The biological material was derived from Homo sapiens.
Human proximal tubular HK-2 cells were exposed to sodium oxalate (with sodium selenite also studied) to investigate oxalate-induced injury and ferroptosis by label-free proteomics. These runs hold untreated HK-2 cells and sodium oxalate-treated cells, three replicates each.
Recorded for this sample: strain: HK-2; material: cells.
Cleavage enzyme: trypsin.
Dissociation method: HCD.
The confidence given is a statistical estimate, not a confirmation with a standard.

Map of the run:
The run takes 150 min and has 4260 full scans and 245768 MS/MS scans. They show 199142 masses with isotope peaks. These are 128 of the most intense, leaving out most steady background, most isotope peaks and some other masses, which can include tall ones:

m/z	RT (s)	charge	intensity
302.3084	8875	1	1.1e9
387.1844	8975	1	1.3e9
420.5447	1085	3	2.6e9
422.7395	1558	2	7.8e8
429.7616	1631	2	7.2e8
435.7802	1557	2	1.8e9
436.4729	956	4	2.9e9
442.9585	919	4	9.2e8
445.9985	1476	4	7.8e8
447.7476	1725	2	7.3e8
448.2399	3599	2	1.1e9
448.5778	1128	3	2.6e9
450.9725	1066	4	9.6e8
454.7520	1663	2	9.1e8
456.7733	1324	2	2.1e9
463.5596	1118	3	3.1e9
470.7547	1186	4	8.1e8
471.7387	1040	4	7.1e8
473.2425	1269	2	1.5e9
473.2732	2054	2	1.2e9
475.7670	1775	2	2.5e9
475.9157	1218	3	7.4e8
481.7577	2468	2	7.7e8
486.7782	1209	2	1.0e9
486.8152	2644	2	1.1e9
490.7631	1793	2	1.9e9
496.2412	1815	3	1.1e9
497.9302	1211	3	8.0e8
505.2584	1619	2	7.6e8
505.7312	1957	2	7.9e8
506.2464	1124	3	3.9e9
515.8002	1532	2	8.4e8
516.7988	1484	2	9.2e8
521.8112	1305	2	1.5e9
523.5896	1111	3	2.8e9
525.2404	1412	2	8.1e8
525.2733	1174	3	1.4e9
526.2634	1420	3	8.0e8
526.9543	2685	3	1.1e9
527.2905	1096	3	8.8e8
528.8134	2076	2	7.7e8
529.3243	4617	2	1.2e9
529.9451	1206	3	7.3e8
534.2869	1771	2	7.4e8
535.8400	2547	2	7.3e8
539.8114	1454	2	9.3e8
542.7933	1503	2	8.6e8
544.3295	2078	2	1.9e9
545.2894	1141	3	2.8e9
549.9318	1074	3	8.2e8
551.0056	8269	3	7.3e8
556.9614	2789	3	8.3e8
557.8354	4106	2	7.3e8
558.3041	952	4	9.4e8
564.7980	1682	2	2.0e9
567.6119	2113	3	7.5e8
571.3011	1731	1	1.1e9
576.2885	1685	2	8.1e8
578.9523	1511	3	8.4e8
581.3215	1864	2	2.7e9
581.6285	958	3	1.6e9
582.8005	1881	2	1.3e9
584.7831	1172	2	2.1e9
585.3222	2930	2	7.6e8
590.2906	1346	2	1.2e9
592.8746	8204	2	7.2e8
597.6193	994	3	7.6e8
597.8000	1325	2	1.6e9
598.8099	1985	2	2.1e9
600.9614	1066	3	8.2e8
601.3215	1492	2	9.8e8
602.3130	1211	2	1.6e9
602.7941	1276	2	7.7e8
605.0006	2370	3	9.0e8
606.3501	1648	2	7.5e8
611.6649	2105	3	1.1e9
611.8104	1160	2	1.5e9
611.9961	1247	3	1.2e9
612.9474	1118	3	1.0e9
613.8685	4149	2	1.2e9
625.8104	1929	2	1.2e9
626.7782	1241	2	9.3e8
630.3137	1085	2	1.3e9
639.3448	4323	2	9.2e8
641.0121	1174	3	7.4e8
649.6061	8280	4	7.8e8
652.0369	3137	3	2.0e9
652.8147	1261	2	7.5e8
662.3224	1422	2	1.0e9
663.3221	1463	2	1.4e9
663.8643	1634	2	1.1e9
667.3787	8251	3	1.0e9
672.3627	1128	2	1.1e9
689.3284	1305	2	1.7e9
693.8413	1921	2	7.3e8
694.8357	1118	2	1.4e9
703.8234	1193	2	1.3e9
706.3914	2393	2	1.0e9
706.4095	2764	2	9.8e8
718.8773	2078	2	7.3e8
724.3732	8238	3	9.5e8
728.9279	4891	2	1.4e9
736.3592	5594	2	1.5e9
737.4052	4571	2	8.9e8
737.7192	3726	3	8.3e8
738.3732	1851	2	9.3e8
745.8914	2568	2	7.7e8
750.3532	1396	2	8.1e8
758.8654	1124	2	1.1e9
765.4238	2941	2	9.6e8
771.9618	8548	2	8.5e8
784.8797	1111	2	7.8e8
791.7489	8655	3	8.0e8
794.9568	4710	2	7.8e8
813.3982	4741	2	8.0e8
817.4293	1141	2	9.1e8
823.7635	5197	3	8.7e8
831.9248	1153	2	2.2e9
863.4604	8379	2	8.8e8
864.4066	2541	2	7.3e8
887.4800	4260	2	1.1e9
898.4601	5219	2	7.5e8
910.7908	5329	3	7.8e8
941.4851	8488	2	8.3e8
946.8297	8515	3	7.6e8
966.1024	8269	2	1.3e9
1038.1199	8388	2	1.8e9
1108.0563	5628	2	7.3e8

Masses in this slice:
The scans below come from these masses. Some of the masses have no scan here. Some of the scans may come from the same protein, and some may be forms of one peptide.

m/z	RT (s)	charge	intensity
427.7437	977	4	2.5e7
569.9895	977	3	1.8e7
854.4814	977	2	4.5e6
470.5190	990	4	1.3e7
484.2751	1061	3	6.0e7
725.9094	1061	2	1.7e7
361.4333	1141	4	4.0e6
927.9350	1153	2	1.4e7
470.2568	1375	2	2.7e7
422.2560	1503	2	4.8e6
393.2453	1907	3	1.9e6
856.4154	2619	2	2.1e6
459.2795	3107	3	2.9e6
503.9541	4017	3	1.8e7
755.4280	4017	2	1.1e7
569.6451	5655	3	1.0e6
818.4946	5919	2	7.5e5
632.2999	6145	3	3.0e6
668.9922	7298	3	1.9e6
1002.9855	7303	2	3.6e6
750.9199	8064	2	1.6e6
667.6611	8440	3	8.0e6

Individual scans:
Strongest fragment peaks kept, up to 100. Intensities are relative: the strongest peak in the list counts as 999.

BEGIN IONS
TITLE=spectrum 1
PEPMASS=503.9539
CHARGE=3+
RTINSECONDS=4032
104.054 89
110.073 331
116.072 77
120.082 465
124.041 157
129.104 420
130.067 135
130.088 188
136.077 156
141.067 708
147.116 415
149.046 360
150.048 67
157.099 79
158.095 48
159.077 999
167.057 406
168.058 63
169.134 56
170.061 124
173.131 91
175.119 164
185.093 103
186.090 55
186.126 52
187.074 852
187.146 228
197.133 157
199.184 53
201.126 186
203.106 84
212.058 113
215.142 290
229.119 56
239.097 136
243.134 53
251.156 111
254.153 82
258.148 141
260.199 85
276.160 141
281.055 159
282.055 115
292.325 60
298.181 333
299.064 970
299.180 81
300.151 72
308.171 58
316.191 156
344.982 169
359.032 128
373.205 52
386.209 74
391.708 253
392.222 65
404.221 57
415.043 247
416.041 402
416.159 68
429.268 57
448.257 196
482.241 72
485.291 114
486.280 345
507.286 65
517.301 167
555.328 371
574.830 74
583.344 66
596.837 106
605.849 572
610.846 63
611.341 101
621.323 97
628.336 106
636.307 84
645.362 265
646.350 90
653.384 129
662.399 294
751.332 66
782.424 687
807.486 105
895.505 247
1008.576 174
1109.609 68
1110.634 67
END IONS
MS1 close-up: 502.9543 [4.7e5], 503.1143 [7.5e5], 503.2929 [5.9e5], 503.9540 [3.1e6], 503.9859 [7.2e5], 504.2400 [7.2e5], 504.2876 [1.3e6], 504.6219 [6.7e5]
Likeliest peptide: GELTTLIHQLQEK 0.99
Interpreted peaks: 110.073 (Imm-H), 129.104 (y1-H2O), 130.067 (y2-NH3++), 130.088 (y1-NH3), 147.116 (y1), 159.077 (a2), 187.074 (b2), 258.148 (y2-H2O), 276.160 (y2), 298.181 (internal LTT-H2O), 300.151 (b3), 316.191 (internal LTT), 386.209 (y3-H2O), 391.708 (y6++), 404.221 (y3), 448.257 (y7++), 517.301 (y4), 555.328 (y9++), 596.837 (y10-H2O++), 605.849 (y10++), 628.336 (y5-NH3), 645.362 (y5), 653.384 (y11-H2O++), 662.399 (y11++), 782.424 (y6), 895.505 (y7), 1008.576 (y8)

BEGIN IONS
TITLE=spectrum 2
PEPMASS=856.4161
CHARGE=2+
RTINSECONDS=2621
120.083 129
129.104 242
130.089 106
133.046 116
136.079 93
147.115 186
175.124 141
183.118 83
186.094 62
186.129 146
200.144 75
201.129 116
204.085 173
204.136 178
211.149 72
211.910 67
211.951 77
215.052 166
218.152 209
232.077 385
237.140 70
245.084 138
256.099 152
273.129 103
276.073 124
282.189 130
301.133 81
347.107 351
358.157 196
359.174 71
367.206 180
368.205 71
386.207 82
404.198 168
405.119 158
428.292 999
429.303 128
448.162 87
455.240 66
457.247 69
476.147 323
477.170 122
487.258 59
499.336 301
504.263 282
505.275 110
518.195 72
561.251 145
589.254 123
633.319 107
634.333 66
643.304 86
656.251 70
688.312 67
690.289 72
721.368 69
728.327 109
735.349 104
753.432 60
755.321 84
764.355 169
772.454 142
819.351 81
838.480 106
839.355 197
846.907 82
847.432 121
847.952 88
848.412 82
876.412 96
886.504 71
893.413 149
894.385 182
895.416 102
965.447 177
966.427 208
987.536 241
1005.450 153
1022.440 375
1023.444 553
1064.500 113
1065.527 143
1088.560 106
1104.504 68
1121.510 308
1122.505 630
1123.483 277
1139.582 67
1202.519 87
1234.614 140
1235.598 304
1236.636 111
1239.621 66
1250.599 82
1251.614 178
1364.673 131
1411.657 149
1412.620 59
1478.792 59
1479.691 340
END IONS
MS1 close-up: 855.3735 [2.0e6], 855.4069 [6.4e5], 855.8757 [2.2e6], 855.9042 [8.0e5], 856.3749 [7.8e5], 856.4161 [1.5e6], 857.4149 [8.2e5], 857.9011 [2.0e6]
Likeliest peptide: KAKEC(+57.02)MAGTSGSEEVK 0.90
Interpreted peaks: 147.115 (y1), 504.263 (y4), 561.251 (b11++), 735.349 (y7), 848.412 (a8), 876.412 (b8), 893.413 (y9), 1064.500 (b10), 1121.510 (b11)

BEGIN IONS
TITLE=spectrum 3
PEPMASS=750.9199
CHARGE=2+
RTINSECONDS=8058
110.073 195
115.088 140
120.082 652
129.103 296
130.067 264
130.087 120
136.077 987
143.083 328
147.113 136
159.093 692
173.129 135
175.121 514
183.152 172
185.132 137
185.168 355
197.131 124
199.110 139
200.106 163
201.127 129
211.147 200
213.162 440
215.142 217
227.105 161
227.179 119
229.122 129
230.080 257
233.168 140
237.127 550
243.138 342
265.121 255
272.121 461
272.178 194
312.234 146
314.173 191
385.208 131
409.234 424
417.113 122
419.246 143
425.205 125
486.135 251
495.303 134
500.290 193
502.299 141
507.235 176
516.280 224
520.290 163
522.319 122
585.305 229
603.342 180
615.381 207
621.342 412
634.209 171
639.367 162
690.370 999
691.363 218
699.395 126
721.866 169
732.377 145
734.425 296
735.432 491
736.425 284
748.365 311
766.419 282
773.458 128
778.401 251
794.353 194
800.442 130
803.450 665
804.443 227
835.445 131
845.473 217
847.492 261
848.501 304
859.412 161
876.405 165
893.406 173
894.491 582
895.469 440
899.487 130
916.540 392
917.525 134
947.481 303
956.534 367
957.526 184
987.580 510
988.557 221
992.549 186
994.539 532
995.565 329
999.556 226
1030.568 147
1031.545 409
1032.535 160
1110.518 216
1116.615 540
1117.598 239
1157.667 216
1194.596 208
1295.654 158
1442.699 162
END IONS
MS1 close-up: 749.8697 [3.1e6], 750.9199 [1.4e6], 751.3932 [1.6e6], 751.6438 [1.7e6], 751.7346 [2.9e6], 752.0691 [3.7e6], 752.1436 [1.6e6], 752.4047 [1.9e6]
Likeliest peptide: AAEIEALLGMDLVR 0.99
Interpreted peaks: 115.088 (a2), 143.083 (b2), 175.121 (y1), 272.121 (b3), 385.208 (b4), 502.299 (y4), 690.370 (y6), 803.450 (y7), 899.487 (y8-NH3), 916.540 (y8), 987.580 (y9), 1116.615 (y10)

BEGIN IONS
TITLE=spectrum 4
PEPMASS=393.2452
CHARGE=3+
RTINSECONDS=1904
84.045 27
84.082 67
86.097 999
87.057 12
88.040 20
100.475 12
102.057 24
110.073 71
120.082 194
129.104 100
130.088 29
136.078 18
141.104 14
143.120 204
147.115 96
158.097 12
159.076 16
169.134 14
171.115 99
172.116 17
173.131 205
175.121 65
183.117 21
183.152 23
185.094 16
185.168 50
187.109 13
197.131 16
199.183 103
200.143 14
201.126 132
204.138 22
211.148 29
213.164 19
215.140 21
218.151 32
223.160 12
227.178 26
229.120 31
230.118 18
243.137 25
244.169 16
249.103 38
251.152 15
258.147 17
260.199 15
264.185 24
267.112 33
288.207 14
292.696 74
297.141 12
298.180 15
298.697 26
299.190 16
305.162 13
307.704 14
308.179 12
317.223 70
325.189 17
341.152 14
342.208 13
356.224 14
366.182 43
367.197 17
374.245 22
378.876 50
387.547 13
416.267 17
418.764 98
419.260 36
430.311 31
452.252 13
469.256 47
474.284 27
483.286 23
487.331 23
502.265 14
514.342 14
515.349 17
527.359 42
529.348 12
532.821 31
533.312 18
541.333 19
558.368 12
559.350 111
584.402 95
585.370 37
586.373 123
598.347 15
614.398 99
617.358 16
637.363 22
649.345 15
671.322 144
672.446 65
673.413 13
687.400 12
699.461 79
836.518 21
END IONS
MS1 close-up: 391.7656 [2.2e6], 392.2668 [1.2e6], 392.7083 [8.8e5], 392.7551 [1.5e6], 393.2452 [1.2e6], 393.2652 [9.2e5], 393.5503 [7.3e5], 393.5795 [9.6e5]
Likeliest peptide: IVEHLGLQIR 0.99
Interpreted peaks: 84.045 (Imm-E-H2O), 86.097 (Imm-L/I), 102.057 (Imm-E), 110.073 (Imm-H), 158.097 (y1-NH3), 175.121 (y1), 185.168 (a2), 213.164 (b2), 288.207 (y2), 325.189 (b6++), 342.208 (b3), 366.182 (internal VEH), 416.267 (y3), 418.764 (y7++), 474.284 (y8-H2O++), 483.286 (y8++), 529.348 (y4), 532.821 (y9++), 586.373 (y5), 699.461 (y6), 836.518 (y7)

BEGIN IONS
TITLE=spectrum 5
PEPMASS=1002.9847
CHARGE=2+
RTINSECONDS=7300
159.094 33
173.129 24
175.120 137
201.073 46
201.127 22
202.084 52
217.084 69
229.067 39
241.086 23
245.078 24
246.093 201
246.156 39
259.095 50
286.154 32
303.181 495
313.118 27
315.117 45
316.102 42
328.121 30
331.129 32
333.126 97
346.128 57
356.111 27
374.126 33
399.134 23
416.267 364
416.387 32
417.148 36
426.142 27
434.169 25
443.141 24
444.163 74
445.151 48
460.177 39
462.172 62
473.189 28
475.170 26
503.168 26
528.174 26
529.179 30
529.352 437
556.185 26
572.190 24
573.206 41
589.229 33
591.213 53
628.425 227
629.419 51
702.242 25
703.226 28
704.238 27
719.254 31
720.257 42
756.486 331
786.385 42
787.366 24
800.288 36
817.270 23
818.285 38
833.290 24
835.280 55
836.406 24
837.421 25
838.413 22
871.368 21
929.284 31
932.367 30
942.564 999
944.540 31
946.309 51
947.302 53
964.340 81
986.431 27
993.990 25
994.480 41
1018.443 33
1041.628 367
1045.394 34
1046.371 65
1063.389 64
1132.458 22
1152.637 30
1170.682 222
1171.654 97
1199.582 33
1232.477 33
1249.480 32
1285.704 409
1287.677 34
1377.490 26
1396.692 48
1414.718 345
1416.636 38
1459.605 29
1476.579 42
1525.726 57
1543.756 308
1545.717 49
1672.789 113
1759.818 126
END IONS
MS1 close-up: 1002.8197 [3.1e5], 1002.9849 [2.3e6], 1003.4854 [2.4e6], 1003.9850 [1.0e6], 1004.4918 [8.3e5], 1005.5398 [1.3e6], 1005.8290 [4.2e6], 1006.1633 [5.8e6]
Likeliest peptide: MNSEEEDEVWQVIIGAR 0.99
Interpreted peaks: 159.094 (Imm-W), 175.120 (y1), 202.084 (internal NS), 217.084 (internal SE), 229.067 (b2-NH3), 241.086 (internal EE-H2O), 245.078 (internal ED), 246.093 (b2), 246.156 (y2), 259.095 (internal EE), 286.154 (y3-NH3), 303.181 (y3), 313.118 (internal NSE-H2O), 315.117 (b3-H2O), 316.102 (b3-NH3), 331.129 (internal NSE), 333.126 (b3), 346.128 (internal SEE), 416.267 (y4), 444.163 (b4-H2O), 445.151 (b4-NH3), 462.172 (b4), 473.189 (internal EDEV), 475.170 (internal SEEE), 503.168 (internal EEED), 529.352 (y5), 573.206 (b5-H2O), 591.213 (b5), 628.425 (y6), 702.242 (b6-H2O), 703.226 (b6-NH3), 720.257 (b6), 756.486 (y7), 817.270 (b7-H2O), 835.280 (b7), 942.564 (y8), 946.309 (b8-H2O), 947.302 (b8-NH3), 964.340 (b8), 993.990 (parent-H2O++), 994.480 (parent-NH3++), 1041.628 (y9), 1045.394 (b9-H2O), 1046.371 (b9-NH3), 1063.389 (b9), 1152.637 (y10-H2O), 1170.682 (y10), 1232.477 (b10-NH3), 1249.480 (b10), 1285.704 (y11), 1414.718 (y12), 1459.605 (b12-NH3), 1476.579 (b12), 1543.756 (y13), 1672.789 (y14), 1759.818 (b15)

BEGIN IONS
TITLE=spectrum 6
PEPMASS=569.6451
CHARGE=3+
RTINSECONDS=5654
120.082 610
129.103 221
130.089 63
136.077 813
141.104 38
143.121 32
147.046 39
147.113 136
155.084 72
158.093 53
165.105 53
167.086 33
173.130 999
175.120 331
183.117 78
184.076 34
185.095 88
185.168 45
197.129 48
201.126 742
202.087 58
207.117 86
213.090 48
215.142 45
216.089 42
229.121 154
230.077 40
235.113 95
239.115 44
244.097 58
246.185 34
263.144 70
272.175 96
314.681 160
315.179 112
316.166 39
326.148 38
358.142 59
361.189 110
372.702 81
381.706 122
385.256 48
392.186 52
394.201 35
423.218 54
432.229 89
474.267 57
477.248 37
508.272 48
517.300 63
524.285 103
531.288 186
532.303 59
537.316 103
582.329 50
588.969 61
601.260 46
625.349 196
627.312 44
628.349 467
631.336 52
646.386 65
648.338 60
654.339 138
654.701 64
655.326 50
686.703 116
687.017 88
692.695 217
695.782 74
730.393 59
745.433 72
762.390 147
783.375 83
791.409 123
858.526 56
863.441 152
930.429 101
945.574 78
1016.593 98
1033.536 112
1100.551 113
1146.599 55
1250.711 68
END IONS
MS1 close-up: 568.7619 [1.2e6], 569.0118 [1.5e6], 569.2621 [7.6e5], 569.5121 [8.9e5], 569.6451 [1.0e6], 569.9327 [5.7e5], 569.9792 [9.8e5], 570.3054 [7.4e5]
Likeliest peptide: NDQVSFASLVEELKK 0.95
Interpreted peaks: 120.082 (Imm-F), 129.103 (y1-H2O), 147.113 (y1), 230.077 (b2), 314.681 (y5-H2O++), 315.179 (y5-NH3++), 358.142 (b3), 582.329 (y10++), 646.386 (y5), 745.433 (y6), 858.526 (y7), 945.574 (y8), 1016.593 (y9), 1250.711 (y11)

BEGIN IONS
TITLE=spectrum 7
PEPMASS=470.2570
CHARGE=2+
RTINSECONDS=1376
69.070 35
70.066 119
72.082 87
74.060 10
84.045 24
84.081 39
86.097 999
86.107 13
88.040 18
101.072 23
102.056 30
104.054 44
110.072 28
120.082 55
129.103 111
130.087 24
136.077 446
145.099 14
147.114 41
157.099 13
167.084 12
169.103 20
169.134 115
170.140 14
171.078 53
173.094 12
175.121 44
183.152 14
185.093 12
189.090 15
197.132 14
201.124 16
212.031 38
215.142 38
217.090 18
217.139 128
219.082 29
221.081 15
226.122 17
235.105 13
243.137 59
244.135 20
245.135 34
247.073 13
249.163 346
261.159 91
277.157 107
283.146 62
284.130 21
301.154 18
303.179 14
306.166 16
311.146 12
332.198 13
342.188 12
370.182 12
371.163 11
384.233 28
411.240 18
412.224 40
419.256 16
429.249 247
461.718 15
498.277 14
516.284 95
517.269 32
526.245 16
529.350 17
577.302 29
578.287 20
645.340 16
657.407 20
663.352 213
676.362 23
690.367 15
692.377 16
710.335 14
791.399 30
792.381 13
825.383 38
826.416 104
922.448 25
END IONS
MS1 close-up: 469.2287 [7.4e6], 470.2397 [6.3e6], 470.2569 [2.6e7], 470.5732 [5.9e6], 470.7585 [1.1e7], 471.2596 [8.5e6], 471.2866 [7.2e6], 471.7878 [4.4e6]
Likeliest peptide: IYFSPANK 0.99
Interpreted peaks: 70.066 (Imm-P), 84.081 (Imm-K-NH3), 86.097 (Imm-L/I), 120.082 (Imm-F), 129.103 (y1-H2O), 130.087 (y1-NH3), 136.077 (Imm-Y), 147.114 (y1), 157.099 (internal SP-CO), 167.084 (internal SP-H2O), 185.093 (internal SP), 244.135 (y2-NH3), 249.163 (a2), 261.159 (y2), 277.157 (b2), 332.198 (y3), 411.240 (y4-H2O), 412.224 (y4-NH3), 429.249 (y4), 498.277 (y5-H2O), 516.284 (y5), 645.340 (y6-H2O), 663.352 (y6), 826.416 (y7)

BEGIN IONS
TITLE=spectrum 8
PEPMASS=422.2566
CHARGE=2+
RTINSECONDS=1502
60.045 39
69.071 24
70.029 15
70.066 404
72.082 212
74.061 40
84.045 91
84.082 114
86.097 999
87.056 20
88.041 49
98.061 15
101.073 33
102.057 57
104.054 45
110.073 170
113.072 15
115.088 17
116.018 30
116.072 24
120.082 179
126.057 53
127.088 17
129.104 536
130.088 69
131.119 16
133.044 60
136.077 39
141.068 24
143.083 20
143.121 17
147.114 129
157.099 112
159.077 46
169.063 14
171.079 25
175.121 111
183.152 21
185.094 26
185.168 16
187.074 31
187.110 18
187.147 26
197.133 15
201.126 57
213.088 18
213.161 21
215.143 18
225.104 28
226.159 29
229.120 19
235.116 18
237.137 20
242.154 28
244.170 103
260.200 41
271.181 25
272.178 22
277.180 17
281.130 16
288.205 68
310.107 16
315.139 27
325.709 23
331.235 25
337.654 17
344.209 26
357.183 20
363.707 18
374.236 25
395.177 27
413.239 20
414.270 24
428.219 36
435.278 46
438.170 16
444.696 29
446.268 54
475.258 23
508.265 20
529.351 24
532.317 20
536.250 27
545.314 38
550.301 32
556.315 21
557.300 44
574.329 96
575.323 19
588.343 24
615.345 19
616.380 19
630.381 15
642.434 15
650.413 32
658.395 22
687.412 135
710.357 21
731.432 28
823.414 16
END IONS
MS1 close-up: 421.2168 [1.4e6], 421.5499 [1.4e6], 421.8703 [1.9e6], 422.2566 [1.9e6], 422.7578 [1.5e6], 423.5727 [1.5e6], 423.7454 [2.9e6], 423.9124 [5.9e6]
Likeliest peptide: GVIQDALK 0.99
Interpreted peaks: 72.082 (Imm-V), 84.045 (Imm-Q-NH3), 84.082 (Imm-K-NH3), 86.097 (Imm-L/I), 88.041 (Imm-D), 101.073 (Imm-Q), 129.104 (a2), 130.088 (y1-NH3), 147.114 (y1), 157.099 (b2), 159.077 (internal DA-CO), 185.168 (internal VI-CO), 187.074 (internal DA), 213.161 (internal VI), 242.154 (internal IQ), 260.200 (y2), 331.235 (y3), 344.209 (y6++), 357.183 (internal IQD), 428.219 (internal IQDA), 446.268 (y4), 556.315 (y5-H2O), 557.300 (y5-NH3), 574.329 (y5), 687.412 (y6)

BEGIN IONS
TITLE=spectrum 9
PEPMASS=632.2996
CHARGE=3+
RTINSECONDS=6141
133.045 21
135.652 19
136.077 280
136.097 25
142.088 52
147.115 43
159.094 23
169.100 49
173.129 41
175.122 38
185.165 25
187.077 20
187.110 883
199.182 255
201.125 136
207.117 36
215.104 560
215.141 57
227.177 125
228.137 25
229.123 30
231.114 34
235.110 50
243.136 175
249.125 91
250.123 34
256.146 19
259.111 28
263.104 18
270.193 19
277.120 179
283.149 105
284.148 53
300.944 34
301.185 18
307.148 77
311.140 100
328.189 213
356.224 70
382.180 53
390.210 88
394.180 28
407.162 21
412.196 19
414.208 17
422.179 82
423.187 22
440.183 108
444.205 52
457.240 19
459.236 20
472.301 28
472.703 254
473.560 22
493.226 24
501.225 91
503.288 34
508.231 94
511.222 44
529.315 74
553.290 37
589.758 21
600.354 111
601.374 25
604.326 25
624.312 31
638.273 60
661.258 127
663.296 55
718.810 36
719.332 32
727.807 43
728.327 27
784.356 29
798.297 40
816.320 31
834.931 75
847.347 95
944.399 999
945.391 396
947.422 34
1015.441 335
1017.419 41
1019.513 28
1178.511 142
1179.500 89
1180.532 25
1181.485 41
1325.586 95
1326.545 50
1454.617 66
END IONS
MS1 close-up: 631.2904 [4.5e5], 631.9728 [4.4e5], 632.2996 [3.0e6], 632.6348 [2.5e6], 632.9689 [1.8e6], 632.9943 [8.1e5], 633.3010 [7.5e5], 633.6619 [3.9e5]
Likeliest peptide: DVLIEFYAPWC(+57.02)GHC(+57.02)K 0.99
Interpreted peaks: 133.045 (Imm-C(cam)), 136.077 (Imm-Y), 147.115 (y1), 159.094 (Imm-W), 169.100 (internal AP), 187.110 (a2), 199.182 (internal LI-CO), 207.117 (internal YA-CO), 215.104 (b2), 215.141 (internal IE-CO), 227.177 (internal LI), 235.110 (internal YA), 243.136 (internal IE), 249.125 (internal EF-CO), 259.111 (internal EF-H2O), 277.120 (internal EF), 283.149 (internal FY-CO), 307.148 (y2), 311.140 (internal FY), 328.189 (b3), 356.224 (internal LIE), 382.180 (internal FYA), 390.210 (internal IEF), 444.205 (y3), 472.703 (y7++), 501.225 (y4), 508.231 (y8++), 511.222 (internal EFYA), 589.758 (y9++), 661.258 (y5), 663.296 (y10++), 718.810 (y11-H2O++), 727.807 (y11++), 784.356 (y12++), 847.347 (y6), 944.399 (y7), 1015.441 (y8), 1178.511 (y9), 1325.586 (y10), 1454.617 (y11)

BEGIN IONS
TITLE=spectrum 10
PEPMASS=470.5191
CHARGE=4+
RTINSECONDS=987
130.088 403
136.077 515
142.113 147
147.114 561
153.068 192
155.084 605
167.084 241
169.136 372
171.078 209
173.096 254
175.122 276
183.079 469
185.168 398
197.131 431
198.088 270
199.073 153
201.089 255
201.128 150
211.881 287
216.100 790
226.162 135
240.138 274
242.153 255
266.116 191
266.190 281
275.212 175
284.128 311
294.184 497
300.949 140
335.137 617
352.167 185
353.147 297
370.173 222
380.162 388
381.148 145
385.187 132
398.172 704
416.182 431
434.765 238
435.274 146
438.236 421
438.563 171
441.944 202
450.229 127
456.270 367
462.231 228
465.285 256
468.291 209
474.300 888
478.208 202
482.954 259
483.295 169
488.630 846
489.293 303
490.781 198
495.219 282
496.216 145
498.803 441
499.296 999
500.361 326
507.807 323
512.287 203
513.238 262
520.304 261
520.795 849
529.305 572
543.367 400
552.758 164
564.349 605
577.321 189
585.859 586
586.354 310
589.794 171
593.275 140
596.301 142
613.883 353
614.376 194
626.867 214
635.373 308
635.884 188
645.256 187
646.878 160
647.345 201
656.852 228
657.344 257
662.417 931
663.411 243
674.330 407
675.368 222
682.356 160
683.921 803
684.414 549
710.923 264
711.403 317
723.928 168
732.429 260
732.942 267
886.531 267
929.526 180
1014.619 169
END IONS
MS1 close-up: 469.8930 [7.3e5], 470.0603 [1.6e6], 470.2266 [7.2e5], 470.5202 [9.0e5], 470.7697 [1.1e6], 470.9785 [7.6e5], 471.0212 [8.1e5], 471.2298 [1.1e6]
Likeliest peptide: EATNPPVIQEEKPK(+43.01)KK 0.25; alternatively EATNPPVIQEEK(+43.01)PKKK 0.10
The doubt is over which residue is modified.
Interpreted peaks for the leading candidate: 130.088 (y1-NH3), 147.114 (y1), 173.096 (a2), 183.079 (b2-H2O), 201.089 (b2), 275.212 (y2), 284.128 (b3-H2O), 294.184 (internal PPV), 398.172 (b4-H2O), 416.182 (b4), 456.270 (y11+++), 465.285 (y7++), 488.630 (y12+++), 495.219 (b5-H2O), 496.216 (b5-NH3), 513.238 (b5), 520.304 (y8-H2O++), 520.795 (y8-NH3++), 529.305 (y8++), 543.367 (y4), 577.321 (y9-NH3++), 585.859 (y9++), 626.867 (y10-NH3++), 635.373 (y10++), 683.921 (y11++), 723.928 (y12-NH3++), 732.429 (y12++), 929.526 (y7)

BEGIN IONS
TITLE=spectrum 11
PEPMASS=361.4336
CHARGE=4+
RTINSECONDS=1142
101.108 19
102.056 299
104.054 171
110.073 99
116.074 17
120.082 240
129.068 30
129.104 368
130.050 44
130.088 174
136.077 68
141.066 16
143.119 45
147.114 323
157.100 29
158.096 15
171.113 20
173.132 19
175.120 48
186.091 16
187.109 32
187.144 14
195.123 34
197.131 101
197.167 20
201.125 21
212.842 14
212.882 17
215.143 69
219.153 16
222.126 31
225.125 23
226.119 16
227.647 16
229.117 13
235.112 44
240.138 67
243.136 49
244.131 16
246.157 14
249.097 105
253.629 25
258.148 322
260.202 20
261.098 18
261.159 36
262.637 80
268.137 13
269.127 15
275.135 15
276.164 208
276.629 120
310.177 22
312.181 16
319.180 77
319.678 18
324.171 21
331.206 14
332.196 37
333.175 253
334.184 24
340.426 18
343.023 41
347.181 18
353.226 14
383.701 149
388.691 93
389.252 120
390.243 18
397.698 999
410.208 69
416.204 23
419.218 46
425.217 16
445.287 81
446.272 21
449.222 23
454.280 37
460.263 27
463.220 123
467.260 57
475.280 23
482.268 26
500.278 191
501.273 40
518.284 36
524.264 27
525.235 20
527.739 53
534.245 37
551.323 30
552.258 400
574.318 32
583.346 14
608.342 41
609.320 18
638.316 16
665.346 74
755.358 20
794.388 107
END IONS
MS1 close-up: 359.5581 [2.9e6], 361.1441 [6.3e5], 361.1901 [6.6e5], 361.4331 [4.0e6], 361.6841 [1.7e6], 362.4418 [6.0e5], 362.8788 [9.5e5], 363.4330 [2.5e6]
Likeliest peptide: EREHLEMELEK 0.99
Interpreted peaks: 101.108 (Imm-K), 102.056 (a1), 104.054 (Imm-M), 110.073 (Imm-H), 129.104 (y1-H2O), 130.088 (y1-NH3), 147.114 (y1), 195.123 (y3++), 215.143 (internal LE-CO), 225.125 (internal LE-H2O), 243.136 (internal LE), 258.148 (y2-H2O), 269.127 (b2-NH3), 276.629 (b4++), 324.171 (b5-H2O++), 333.175 (b5++), 388.691 (b6-H2O++), 397.698 (b6++), 463.220 (b7++), 500.278 (y4-H2O), 518.284 (y4), 524.264 (a4), 527.739 (b8++), 534.245 (b4-H2O), 552.258 (b4), 665.346 (b5), 794.388 (b6)

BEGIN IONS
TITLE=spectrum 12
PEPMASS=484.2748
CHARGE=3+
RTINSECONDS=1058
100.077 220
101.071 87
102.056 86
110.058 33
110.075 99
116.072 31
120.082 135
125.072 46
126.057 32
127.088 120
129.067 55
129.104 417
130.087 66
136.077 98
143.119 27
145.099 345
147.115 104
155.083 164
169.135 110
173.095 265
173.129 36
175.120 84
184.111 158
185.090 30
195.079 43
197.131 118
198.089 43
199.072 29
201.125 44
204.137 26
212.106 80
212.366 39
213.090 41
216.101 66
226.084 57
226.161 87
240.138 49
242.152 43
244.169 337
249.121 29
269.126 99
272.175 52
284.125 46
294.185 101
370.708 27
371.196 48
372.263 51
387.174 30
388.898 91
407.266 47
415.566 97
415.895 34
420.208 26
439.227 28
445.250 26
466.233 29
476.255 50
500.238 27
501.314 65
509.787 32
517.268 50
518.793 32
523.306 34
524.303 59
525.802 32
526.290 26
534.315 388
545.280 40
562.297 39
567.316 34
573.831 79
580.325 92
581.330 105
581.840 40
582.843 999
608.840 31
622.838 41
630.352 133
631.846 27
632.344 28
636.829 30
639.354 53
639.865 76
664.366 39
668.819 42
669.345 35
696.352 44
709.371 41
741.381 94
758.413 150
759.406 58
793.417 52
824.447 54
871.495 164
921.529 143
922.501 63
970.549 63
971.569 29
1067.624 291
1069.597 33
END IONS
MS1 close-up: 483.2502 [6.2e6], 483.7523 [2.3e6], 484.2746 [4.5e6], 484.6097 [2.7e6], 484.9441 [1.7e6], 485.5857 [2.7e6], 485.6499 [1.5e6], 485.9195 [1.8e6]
Likeliest peptide: ATNPPVIQEEKPK 0.99
Interpreted peaks: 101.071 (Imm-Q), 102.056 (Imm-E), 129.104 (y1-H2O), 130.087 (y1-NH3), 145.099 (a2), 147.115 (y1), 155.083 (b2-H2O), 169.135 (internal PV-CO), 173.095 (b2), 184.111 (internal NP-CO), 197.131 (internal PV), 198.089 (internal TN-H2O), 212.106 (internal NP), 216.101 (internal TN), 242.152 (y4-H2O++), 244.169 (y2), 269.126 (b3-H2O), 294.185 (internal PPV), 370.708 (y6-H2O++), 371.196 (y6-NH3++), 372.263 (y3), 388.898 (y10+++), 500.238 (internal IQEE), 501.314 (y4), 525.802 (y9-NH3++), 534.315 (y9++), 562.297 (b6-H2O), 573.831 (y10-H2O++), 580.325 (b6), 582.843 (y10++), 630.352 (y5), 639.865 (y11++), 741.381 (y6-NH3), 758.413 (y6), 871.495 (y7), 1067.624 (y9)

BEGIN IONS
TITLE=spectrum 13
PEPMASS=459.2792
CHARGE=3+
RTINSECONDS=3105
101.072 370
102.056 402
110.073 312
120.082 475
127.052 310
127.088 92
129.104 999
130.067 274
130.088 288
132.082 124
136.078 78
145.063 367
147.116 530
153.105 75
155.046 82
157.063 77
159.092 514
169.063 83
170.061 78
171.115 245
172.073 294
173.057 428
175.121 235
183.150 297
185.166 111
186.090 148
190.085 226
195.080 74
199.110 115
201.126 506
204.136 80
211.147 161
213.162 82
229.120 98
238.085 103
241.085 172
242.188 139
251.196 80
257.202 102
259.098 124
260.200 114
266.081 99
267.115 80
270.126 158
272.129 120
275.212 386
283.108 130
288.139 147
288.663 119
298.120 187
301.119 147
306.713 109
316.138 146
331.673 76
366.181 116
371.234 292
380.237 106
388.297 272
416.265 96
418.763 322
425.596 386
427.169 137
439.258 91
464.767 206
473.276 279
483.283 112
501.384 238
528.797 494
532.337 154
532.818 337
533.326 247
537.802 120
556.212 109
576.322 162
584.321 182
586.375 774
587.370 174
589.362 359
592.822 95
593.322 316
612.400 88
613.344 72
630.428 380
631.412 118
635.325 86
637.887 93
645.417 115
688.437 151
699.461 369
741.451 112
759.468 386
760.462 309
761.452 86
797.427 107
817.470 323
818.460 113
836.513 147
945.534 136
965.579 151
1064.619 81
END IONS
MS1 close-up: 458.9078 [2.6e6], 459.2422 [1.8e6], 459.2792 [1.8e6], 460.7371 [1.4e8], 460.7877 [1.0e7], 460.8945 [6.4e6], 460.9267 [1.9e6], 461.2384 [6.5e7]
Against scan 4, the neutral mass is about 198.10 Da heavier. The peaks in common include that scan's y1, y3, y5, y6, y7, y7++, y8++ and y9++.
Likeliest peptide: TPIVEHLGLQIR 0.99
Interpreted peaks: 101.072 (Imm-Q), 102.056 (Imm-E), 110.073 (Imm-H), 171.115 (a2), 175.121 (y1), 199.110 (b2), 416.265 (y3), 418.763 (y7++), 425.596 (y11+++), 483.283 (y8++), 532.818 (y9++), 586.375 (y5), 589.362 (y10++), 637.887 (y11++), 699.461 (y6), 836.513 (y7), 965.579 (y8), 1064.619 (y9)

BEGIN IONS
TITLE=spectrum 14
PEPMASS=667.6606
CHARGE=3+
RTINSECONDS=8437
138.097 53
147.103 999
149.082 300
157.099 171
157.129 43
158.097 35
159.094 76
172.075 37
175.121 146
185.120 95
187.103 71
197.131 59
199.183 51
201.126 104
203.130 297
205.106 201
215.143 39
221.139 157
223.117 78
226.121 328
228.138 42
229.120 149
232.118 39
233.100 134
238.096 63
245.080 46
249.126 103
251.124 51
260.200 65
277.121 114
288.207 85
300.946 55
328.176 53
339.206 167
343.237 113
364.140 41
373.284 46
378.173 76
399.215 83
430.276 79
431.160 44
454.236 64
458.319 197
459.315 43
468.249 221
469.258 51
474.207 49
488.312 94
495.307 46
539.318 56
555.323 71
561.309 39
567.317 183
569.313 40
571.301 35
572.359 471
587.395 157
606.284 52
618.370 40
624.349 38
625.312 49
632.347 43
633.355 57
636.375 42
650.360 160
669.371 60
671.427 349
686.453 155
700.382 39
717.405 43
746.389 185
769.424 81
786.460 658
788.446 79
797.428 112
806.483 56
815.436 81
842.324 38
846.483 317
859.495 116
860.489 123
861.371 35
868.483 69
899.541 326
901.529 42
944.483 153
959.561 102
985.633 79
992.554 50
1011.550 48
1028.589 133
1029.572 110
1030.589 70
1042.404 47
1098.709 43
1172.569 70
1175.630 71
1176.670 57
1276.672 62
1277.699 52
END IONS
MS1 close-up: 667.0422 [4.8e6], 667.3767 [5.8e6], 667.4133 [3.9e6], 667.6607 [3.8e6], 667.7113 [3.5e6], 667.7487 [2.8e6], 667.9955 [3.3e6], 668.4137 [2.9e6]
Likeliest peptide: TMMFSEDEALC(+57.02)VVDLLK 0.90
Interpreted peaks: 205.106 (a2), 233.100 (b2), 260.200 (y2), 364.140 (b3), 373.284 (y3), 488.312 (y4), 686.453 (y6), 842.324 (b7), 846.483 (y7), 959.561 (y8), 1042.404 (b9)
Further peaks fit a co-eluting peptide: GVPQIEVTFEIDVNGILR/3 at m/z 667.04, with 157.099 (b2), 175.121 (y1), 288.207 (y2), 572.359 (y5), 671.427 (y6), 786.460 (y7), 899.541 (y8), 1028.589 (y9)

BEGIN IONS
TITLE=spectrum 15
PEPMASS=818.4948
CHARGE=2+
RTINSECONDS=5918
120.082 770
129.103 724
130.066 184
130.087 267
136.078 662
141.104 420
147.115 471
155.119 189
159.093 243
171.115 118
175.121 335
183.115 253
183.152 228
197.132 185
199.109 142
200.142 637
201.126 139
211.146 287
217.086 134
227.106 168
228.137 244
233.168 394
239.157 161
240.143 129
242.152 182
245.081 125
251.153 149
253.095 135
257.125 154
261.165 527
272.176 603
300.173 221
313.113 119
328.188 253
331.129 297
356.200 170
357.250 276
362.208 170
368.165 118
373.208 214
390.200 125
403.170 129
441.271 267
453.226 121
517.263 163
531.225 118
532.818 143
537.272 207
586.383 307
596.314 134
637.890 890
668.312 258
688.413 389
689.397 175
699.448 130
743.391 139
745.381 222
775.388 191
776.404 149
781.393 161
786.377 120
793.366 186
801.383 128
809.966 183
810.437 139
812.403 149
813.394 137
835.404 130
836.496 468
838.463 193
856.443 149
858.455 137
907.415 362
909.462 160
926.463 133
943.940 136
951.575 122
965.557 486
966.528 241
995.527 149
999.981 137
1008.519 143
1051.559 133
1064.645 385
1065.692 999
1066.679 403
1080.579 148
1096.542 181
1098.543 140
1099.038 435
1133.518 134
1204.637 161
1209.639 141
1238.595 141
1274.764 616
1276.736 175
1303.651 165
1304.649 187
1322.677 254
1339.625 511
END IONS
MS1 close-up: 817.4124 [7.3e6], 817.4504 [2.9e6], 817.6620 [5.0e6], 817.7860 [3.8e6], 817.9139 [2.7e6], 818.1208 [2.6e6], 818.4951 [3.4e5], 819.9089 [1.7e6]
Relative to scan 13, the neutral mass is about 260.16 Da heavier. The peaks in common include that scan's y1, y6, y7, y8, y9++ and y11++.
Likeliest peptide: IFTPIVEHLGLQIR 0.99
Interpreted peaks: 120.082 (Imm-F), 175.121 (y1), 233.168 (a2), 261.165 (b2), 362.208 (b3), 532.818 (y9++), 637.890 (y11++), 688.413 (y12++), 699.448 (y6), 809.966 (parent-NH3++), 836.496 (y7), 965.557 (y8), 1064.645 (y9), 1274.764 (y11)

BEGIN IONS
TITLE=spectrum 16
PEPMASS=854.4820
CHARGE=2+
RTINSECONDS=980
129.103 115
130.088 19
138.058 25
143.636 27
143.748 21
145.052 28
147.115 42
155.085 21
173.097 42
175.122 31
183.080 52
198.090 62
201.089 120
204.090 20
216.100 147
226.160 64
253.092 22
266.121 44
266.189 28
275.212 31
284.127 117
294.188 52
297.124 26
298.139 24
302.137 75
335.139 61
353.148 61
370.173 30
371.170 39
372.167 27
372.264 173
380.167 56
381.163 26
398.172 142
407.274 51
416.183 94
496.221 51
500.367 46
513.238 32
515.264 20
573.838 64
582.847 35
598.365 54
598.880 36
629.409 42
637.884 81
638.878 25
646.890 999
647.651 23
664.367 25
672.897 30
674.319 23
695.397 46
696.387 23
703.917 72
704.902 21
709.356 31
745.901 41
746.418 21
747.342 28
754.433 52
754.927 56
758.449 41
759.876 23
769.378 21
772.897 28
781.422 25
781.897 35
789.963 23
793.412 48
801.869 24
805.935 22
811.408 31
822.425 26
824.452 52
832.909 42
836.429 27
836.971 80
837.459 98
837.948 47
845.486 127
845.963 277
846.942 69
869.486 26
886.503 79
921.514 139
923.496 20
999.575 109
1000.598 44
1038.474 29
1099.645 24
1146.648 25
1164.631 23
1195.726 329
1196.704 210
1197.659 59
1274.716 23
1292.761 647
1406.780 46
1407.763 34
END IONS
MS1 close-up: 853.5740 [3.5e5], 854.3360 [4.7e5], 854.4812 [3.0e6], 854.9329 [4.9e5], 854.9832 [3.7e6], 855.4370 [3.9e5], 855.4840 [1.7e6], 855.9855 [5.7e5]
Relative to scan 12, this peptide measures about 257.15 Da heavier. The peaks in common include that scan's y1. Moved by the same mass: that scan's y3 to 629.409 (y5 here), y4 to 758.449 (y6 here).
Likeliest peptide: EATNPPVIQEEKPKK 0.99
Interpreted peaks: 129.103 (y1-H2O), 130.088 (y1-NH3), 147.115 (y1), 173.097 (a2), 183.080 (b2-H2O), 198.090 (internal TN-H2O), 201.089 (b2), 216.100 (internal TN), 226.160 (internal KP), 275.212 (y2), 284.127 (b3-H2O), 302.137 (b3), 372.264 (y3), 398.172 (b4-H2O), 416.183 (b4), 500.367 (y4), 513.238 (b5), 598.365 (y10++), 629.409 (y5), 637.884 (y11-H2O++), 646.890 (y11++), 695.397 (y12-NH3++), 703.917 (y12++), 709.356 (b7), 745.901 (y13-NH3++), 754.433 (y13++), 758.449 (y6), 772.897 (b14-NH3++), 781.422 (b14++), 789.963 (y14++), 822.425 (b8), 845.486 (parent-H2O++), 845.963 (parent-NH3++), 869.486 (y7-NH3), 886.503 (y7), 999.575 (y8), 1195.726 (y10), 1292.761 (y11), 1406.780 (y12)

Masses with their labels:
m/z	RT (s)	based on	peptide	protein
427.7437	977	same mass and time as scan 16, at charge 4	EATNPPVIQEEKPKK	PDIA3
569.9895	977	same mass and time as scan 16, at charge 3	EATNPPVIQEEKPKK	PDIA3
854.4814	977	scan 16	EATNPPVIQEEKPKK	PDIA3
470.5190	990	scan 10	EATNPPVIQEEKPK(+43.01)KK (only a guess)	PDIA3, if the peptide is right
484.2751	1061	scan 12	ATNPPVIQEEKPK	PDIA3
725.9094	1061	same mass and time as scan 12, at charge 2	ATNPPVIQEEKPK	PDIA3
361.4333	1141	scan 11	EREHLEMELEK	KTN1
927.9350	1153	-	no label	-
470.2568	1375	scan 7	IYFSPANK	PDIA3
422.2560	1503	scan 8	GVIQDALK	KTN1
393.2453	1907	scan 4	IVEHLGLQIR	PNO1
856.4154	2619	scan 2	KAKEC(+57.02)MAGTSGSEEVK	KTN1
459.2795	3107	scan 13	TPIVEHLGLQIR	PNO1
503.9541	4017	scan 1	GELTTLIHQLQEK	KTN1
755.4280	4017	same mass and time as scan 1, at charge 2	GELTTLIHQLQEK	KTN1
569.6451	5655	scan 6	NDQVSFASLVEELKK	KTN1
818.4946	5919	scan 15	IFTPIVEHLGLQIR	PNO1
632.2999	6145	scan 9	DVLIEFYAPWC(+57.02)GHC(+57.02)K	PDIA3 (or a close relative)
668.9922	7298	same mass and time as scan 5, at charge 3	MNSEEEDEVWQVIIGAR	DIABLO
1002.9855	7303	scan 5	MNSEEEDEVWQVIIGAR	DIABLO
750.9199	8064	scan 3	AAEIEALLGMDLVR	SCRN1
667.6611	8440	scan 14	TMMFSEDEALC(+57.02)VVDLLK	KTN1

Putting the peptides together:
- Scans 1, 2, 6, 8, 11 and 14: 6 peptides of Kinectin (KTN1, Q86UP2). These scans cover residues 293-309, 313-320, 325-337, 787-801, 1101-1116 and 1205-1215 of its 1357 residues.
- Scans 4, 13 and 15: 3 peptides of RNA-binding protein PNO1 (PNO1, Q9NRX1). These scans cover residues 95-108 of its 252 residues.
- Scans 7, 9, 12 and 16: 4 peptides of Protein disulfide-isomerase A3 (PDIA3, P30101). These scans cover residues 396-410, 453-460 and 483-497 of its 505 residues. 1 of the peptides could also come from a close relative. Scan 10 may belong here too.